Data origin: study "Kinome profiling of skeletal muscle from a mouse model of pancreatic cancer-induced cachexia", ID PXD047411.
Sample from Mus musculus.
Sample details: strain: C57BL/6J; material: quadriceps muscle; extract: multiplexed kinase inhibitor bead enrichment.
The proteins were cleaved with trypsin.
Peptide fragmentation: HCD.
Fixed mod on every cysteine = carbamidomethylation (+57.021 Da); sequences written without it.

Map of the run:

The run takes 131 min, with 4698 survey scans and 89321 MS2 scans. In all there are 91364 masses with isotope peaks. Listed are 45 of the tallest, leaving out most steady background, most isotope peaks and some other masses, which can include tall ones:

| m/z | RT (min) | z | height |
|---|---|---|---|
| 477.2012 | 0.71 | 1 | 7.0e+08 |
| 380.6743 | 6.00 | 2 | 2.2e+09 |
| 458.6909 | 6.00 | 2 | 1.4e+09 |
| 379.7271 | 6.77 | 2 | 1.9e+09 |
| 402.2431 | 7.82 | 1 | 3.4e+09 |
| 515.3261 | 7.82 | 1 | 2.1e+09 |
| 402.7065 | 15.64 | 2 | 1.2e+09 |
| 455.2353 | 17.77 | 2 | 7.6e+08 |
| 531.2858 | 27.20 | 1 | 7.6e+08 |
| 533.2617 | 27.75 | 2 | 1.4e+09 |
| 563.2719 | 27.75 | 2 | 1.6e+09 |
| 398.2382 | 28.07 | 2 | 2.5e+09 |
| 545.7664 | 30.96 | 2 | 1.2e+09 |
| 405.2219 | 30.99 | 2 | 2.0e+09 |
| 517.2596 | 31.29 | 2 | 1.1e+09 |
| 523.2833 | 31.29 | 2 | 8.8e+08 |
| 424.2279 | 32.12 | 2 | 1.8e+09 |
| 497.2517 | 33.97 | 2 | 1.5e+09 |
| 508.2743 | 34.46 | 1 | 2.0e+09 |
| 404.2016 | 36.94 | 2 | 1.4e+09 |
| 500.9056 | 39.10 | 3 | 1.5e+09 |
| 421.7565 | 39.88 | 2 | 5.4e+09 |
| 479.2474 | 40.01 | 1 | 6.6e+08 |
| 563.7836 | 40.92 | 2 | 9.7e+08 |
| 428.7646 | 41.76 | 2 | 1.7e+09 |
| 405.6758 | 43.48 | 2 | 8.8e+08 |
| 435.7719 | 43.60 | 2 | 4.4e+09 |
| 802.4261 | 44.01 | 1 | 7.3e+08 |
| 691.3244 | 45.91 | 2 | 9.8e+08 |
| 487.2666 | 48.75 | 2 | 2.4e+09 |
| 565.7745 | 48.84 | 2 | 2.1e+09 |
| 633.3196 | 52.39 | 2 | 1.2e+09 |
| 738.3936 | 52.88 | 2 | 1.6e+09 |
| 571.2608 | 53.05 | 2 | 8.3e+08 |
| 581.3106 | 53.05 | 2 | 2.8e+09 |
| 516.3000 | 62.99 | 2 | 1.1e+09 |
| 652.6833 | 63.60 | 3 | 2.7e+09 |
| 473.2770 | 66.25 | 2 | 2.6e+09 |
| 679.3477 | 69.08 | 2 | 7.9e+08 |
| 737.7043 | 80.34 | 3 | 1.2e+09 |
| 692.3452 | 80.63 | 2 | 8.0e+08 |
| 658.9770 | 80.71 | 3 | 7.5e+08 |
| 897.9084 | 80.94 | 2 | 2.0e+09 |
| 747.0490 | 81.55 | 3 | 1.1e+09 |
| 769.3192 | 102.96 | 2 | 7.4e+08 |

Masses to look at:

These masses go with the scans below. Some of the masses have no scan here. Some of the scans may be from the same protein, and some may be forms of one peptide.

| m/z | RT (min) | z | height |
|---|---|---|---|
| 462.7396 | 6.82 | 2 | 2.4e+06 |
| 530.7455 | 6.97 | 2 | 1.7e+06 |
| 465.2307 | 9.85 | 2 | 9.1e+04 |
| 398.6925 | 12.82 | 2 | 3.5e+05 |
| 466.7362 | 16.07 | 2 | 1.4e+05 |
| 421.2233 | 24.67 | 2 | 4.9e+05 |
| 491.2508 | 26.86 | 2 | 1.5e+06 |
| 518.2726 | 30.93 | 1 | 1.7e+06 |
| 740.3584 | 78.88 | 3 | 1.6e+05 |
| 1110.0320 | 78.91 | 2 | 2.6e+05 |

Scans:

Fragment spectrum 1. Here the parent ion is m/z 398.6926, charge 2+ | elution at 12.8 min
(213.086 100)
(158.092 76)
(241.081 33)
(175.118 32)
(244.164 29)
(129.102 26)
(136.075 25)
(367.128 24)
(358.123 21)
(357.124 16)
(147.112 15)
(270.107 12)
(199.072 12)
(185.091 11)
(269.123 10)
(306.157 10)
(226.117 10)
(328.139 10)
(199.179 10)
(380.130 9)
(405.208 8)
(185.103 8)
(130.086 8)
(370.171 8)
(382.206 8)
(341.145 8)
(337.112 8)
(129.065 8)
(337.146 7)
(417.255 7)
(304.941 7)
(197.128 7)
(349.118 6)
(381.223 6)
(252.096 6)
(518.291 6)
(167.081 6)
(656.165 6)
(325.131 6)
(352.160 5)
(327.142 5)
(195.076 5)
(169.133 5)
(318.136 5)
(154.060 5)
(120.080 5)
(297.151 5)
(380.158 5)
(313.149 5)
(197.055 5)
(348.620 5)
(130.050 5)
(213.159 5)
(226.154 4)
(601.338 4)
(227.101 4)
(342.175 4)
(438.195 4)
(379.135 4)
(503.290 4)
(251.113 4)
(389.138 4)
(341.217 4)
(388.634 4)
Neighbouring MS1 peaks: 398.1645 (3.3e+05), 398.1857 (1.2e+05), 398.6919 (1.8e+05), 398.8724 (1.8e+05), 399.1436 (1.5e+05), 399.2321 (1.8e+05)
Peak annotations: 147.112 y1 | 244.164 y2 | 213.086 b2 | 270.107 b3 | 341.145 b4 | 438.195 b5 | 129.102 y1-H2O | 130.086 y1-NH3 | 226.154 y2-H2O | 195.076 b2-H2O | 252.096 b3-H2O | 185.091 a2 | 313.149 a4 | 226.117 internal PGA
Putative peptide: DPGAPDPK (confidence 0.99)

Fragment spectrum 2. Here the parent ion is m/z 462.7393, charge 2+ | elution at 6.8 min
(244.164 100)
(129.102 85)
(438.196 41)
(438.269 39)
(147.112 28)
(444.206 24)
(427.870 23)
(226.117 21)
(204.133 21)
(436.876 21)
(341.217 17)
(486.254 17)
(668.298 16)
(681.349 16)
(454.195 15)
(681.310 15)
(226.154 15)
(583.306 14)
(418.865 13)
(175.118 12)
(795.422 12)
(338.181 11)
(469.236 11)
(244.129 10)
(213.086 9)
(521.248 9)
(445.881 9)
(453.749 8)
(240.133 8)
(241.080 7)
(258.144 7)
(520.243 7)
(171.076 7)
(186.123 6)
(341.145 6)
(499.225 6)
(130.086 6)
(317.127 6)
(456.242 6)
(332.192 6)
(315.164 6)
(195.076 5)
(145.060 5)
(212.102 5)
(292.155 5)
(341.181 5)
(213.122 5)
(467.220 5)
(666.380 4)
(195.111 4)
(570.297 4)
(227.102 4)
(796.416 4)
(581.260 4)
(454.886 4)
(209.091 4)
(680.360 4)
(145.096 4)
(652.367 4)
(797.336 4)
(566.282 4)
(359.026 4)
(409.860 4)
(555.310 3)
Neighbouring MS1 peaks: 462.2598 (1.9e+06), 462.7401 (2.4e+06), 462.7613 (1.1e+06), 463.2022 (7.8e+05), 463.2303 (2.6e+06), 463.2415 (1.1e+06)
Relative to scan 1, the neutral mass is about 128.09 Da heavier. Shared peaks include scan 1's y1 and y2. Shifted by that mass: that scan's b2 to 341.181 (b3 here), b4 to 469.236 (b5 here), b5 to 566.282 (b6 here).
Peak annotations: 147.112 y1 | 244.164 y2 | 456.242 y4 | 681.349 y7 | 244.129 b2 | 341.181 b3 | 469.236 b5 | 566.282 b6 | 681.310 b7 | 129.102 y1-H2O | 130.086 y1-NH3 | 226.154 y2-H2O | 226.117 b2-H2O | 227.102 b2-NH3 | 341.145 internal DPGA | 438.196 internal PGAPD
Putative peptide: KDPGAPDPK (confidence 0.99)

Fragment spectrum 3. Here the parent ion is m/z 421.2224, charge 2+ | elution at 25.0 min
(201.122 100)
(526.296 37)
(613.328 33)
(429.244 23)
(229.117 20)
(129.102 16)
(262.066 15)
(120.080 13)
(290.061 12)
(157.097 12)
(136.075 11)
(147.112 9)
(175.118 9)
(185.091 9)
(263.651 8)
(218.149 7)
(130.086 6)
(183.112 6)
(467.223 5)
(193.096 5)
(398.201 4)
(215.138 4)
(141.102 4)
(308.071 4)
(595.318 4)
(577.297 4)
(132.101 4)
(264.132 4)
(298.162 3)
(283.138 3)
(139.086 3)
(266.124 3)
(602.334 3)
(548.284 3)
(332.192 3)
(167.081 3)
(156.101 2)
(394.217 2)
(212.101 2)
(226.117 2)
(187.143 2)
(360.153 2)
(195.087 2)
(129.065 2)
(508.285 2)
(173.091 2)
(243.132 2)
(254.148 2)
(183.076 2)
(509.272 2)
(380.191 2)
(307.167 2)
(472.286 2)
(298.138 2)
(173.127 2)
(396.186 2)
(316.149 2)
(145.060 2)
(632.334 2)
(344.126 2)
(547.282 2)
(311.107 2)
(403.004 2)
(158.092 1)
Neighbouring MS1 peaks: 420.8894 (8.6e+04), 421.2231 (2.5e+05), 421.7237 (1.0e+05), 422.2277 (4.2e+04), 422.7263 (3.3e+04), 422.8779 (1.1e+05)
Peak annotations: 147.112 y1 | 218.149 y2 | 332.192 y3 | 429.244 y4 | 526.296 y5 | 263.651 y5^2 | 613.328 y6 | 307.167 y6^2 | 229.117 b2 | 316.149 b3 | 129.102 y1-H2O | 130.086 y1-NH3 | 509.272 y5-NH3 | 595.318 y6-H2O | 298.162 y6-H2O^2 | 298.138 b3-H2O | 201.122 a2 | 157.097 internal SP-CO | 167.081 internal SP-H2O | 185.091 internal SP | 212.101 internal PN | 283.138 internal PNA | 380.191 internal PPNA | 396.186 internal SPPN
Putative peptide: DLSPPNAK (confidence 0.99)

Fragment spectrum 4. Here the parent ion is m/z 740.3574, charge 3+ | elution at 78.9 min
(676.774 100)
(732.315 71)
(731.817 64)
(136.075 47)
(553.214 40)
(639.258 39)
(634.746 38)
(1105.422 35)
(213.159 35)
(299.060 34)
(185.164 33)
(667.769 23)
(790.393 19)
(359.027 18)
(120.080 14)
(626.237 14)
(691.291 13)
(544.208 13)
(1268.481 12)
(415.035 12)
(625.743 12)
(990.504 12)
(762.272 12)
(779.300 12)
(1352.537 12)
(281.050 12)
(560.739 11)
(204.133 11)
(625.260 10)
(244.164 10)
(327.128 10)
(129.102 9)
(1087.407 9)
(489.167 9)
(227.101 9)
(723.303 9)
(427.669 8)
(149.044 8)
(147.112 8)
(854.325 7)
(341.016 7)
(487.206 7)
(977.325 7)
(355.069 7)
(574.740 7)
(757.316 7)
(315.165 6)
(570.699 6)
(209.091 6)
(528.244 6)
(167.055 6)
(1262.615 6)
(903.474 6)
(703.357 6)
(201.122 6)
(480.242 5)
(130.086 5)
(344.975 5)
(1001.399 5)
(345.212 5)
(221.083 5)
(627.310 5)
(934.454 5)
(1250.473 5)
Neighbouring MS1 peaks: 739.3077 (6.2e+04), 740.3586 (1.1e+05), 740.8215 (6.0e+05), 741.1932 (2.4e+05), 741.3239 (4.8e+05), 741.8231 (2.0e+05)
Peak annotations: 147.112 y1 | 244.164 y2 | 345.212 y3 | 703.357 y6 | 790.393 y7 | 903.474 y8 | 990.504 y9 | 1262.615 y12 | 129.102 y1-H2O | 130.086 y1-NH3 | 227.101 b2-H2O
Putative peptide: [+42.0106]-TTENGAVELGSQSLSTEQTPK (confidence 0.90)

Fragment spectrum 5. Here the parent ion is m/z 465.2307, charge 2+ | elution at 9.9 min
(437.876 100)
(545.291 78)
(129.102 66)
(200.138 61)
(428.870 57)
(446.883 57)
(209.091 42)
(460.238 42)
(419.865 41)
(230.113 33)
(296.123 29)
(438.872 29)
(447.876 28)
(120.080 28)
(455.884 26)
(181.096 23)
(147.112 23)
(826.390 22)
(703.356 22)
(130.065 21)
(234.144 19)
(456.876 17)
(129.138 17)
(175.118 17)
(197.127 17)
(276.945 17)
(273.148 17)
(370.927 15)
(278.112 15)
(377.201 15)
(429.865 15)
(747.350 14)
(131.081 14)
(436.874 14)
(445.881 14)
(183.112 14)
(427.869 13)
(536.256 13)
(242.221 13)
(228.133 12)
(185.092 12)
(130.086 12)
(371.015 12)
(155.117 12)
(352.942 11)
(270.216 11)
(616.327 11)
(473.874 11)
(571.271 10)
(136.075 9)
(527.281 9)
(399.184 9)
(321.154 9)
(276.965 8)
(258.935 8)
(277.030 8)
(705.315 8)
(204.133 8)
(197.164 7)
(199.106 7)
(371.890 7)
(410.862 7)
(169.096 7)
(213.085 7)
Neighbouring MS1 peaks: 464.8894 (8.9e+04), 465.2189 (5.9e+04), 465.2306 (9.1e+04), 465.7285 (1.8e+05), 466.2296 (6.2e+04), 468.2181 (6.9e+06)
Peak annotations: 147.112 y1 | 377.201 y3 | 545.291 y5 | 273.148 y5^2 | 616.327 y6 | 703.356 y7 | 129.102 y1-H2O | 130.086 y1-NH3 | 527.281 y5-H2O | 209.091 b2-H2O | 296.123 b3-H2O | 199.106 a2
Putative peptide: EPSAPATEK (confidence 0.99)

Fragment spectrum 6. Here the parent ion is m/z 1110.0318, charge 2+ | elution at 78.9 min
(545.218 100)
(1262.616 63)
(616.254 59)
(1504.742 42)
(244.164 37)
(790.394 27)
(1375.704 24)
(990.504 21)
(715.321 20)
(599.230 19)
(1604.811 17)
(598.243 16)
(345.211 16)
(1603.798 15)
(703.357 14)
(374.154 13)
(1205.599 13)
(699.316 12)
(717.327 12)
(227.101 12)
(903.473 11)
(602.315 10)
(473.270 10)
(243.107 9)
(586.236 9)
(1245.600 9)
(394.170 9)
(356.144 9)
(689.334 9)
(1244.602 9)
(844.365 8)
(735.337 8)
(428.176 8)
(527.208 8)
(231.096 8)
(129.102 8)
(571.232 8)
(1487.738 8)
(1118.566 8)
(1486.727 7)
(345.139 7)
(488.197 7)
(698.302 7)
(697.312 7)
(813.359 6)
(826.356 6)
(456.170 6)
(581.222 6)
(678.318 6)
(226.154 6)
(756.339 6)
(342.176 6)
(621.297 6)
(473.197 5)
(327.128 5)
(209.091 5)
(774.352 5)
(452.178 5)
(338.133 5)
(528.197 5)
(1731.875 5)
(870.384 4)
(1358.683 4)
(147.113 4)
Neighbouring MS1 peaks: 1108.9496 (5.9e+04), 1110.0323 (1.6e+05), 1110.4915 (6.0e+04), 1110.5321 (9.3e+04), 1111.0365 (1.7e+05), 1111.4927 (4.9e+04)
Same neutral mass as scan 4, at another charge and at about the same time. Recurring here: scan 4's y1, y2, y3, y6, y7, y8, y9 and y12.
Peak annotations: 147.113 y1 | 244.164 y2 | 345.211 y3 | 473.270 y4 | 602.315 y5 | 703.357 y6 | 790.394 y7 | 903.473 y8 | 990.504 y9 | 1118.566 y10 | 1205.599 y11 | 1262.616 y12 | 1375.704 y13 | 1504.742 y14 | 1603.798 y15 | 1731.875 y17 | 374.154 b3 | 488.197 b4 | 545.218 b5 | 616.254 b6 | 715.321 b7 | 844.365 b8 | 129.102 y1-H2O | 226.154 y2-H2O | 1244.602 y12-H2O | 1245.600 y12-NH3 | 1358.683 y13-NH3 | 1486.727 y14-H2O | 227.101 b2-H2O | 356.144 b3-H2O | 527.208 b5-H2O | 528.197 b5-NH3 | 598.243 b6-H2O | 599.230 b6-NH3 | 697.312 b7-H2O | 698.302 b7-NH3 | 826.356 b8-H2O | 231.096 internal TE | 243.107 internal NGA | 327.128 internal TEN-H2O | 342.176 internal NGAV | 345.139 internal TEN | 1487.738 y14-H2O isotope | 1604.811 y15 isotope
Putative peptide: [+42.0106]-TTENGAVELGSQSLSTEQTPK (confidence 0.99)

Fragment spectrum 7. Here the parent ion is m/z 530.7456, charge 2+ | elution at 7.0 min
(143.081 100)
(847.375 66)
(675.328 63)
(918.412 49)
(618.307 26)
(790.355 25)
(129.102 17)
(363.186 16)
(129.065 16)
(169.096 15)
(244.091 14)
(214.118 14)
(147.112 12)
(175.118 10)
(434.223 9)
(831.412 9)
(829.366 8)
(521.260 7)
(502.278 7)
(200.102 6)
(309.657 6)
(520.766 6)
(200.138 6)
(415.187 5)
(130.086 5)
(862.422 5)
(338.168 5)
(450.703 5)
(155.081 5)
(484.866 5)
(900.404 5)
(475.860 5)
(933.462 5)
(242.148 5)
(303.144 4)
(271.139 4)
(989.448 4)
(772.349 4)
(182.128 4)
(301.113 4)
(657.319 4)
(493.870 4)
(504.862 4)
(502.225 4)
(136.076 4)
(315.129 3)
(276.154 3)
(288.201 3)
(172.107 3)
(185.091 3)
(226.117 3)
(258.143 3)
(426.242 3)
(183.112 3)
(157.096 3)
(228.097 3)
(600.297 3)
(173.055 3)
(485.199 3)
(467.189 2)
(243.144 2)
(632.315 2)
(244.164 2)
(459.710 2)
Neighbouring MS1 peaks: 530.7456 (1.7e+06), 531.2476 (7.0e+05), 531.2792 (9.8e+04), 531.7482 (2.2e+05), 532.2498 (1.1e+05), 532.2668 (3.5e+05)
Peak annotations: 147.112 y1 | 276.154 y2 | 363.186 y3 | 434.223 y4 | 521.260 y5 | 618.307 y6 | 309.657 y6^2 | 675.328 y7 | 338.168 y7^2 | 790.355 y8 | 847.375 y9 | 918.412 y10 | 459.710 y10^2 | 989.448 y11 | 143.081 b2 | 214.118 b3 | 271.139 b4 | 129.102 y1-H2O | 130.086 y1-NH3 | 258.143 y2-H2O | 600.297 y6-H2O | 657.319 y7-H2O | 772.349 y8-H2O | 829.366 y9-H2O | 415.187 y9-H2O^2 | 900.404 y10-H2O | 450.703 y10-H2O^2 | 243.144 a4 | 129.065 internal AG | 155.081 internal GP | 157.096 internal PS-CO | 173.055 internal GD | 185.091 internal PS | 200.102 internal AAG | 244.091 internal AGD | 301.113 internal AGDG | 315.129 internal AAGD
Putative peptide: AAAGDGPSASEK (confidence 0.99)

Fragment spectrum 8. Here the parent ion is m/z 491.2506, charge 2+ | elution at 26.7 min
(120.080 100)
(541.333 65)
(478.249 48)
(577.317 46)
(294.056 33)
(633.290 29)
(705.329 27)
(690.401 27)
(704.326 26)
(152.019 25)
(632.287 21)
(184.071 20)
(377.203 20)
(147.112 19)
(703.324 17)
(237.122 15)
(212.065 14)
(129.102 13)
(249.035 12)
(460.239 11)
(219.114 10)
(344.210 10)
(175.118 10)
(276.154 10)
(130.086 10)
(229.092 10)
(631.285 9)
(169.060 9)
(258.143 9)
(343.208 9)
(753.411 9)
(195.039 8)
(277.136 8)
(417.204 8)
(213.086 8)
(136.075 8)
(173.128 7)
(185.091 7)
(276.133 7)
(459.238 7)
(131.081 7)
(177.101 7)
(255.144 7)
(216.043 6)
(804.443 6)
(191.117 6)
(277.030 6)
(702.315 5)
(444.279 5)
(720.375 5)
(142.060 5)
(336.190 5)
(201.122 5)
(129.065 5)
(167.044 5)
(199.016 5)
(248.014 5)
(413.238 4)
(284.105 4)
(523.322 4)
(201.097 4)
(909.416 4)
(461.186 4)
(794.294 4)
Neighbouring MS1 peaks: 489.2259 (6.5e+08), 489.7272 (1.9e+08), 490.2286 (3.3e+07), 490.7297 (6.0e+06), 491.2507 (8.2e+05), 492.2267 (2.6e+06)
Peak annotations: 147.112 y1 | 444.279 y4 | 541.333 y5 | 753.411 y7 | 229.092 b2 | 129.102 y1-H2O | 130.086 y1-NH3 | 523.322 y5-H2O | 212.065 b2-NH3 | 201.097 a2
Putative peptide: NNPDPPSLK (confidence 0.99)

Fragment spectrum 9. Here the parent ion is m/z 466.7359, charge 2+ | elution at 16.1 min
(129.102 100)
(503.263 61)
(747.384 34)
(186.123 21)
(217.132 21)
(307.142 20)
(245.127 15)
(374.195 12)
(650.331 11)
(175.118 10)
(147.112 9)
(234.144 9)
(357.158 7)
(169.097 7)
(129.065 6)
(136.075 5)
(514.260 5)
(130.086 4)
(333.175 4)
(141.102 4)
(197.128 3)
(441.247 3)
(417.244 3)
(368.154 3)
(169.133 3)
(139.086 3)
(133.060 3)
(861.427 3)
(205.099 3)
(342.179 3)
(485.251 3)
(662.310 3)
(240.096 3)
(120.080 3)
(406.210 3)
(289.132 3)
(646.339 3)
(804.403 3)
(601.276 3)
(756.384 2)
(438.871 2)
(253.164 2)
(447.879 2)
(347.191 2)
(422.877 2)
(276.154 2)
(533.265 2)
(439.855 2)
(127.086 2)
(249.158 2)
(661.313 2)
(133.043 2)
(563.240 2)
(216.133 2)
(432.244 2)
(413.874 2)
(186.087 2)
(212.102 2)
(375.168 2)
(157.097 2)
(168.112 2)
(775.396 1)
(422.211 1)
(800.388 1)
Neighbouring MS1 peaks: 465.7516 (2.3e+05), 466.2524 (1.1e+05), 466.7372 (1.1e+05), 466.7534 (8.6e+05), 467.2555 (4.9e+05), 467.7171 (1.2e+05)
Peak annotations: 147.112 y1 | 276.154 y2 | 347.191 y3 | 646.339 y6 | 747.384 y7 | 374.195 y7^2 | 804.403 y8 | 861.427 y9 | 129.065 b2 | 186.087 b3 | 129.102 y1-H2O | 130.086 y1-NH3 | 422.211 y9-H2O^2
Putative peptide: AGGTN[+0.9840]ALAEK (confidence 0.95)

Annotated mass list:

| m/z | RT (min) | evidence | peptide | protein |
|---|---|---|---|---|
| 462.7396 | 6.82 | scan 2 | KDPGAPDPK | Mylk2 |
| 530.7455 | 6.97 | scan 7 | AAAGDGPSASEK | Mylk2 |
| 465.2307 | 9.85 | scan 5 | EPSAPATEK | Mylk2 |
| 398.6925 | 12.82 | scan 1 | DPGAPDPK | Mylk2 |
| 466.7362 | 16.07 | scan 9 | AGGTN[+0.9840]ALAEK | Mylk2 |
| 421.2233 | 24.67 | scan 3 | DLSPPNAK | Mylk2 |
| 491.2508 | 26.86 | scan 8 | NNPDPPSLK | Mylk2 |
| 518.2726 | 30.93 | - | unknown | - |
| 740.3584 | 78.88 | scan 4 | [+42.0106]-TTENGAVELGSQSLSTEQTPK | Mylk2 |
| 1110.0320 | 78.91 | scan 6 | [+42.0106]-TTENGAVELGSQSLSTEQTPK | Mylk2 |

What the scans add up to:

- Scans 1, 2, 3, 4, 5, 6, 7, 8 and 9: 8 peptides of Myosin light chain kinase 2, skeletal/cardiac muscle (Mylk2, Q8VCR8). These scans cover residues 2-69 and 211-220 of its 613 residues.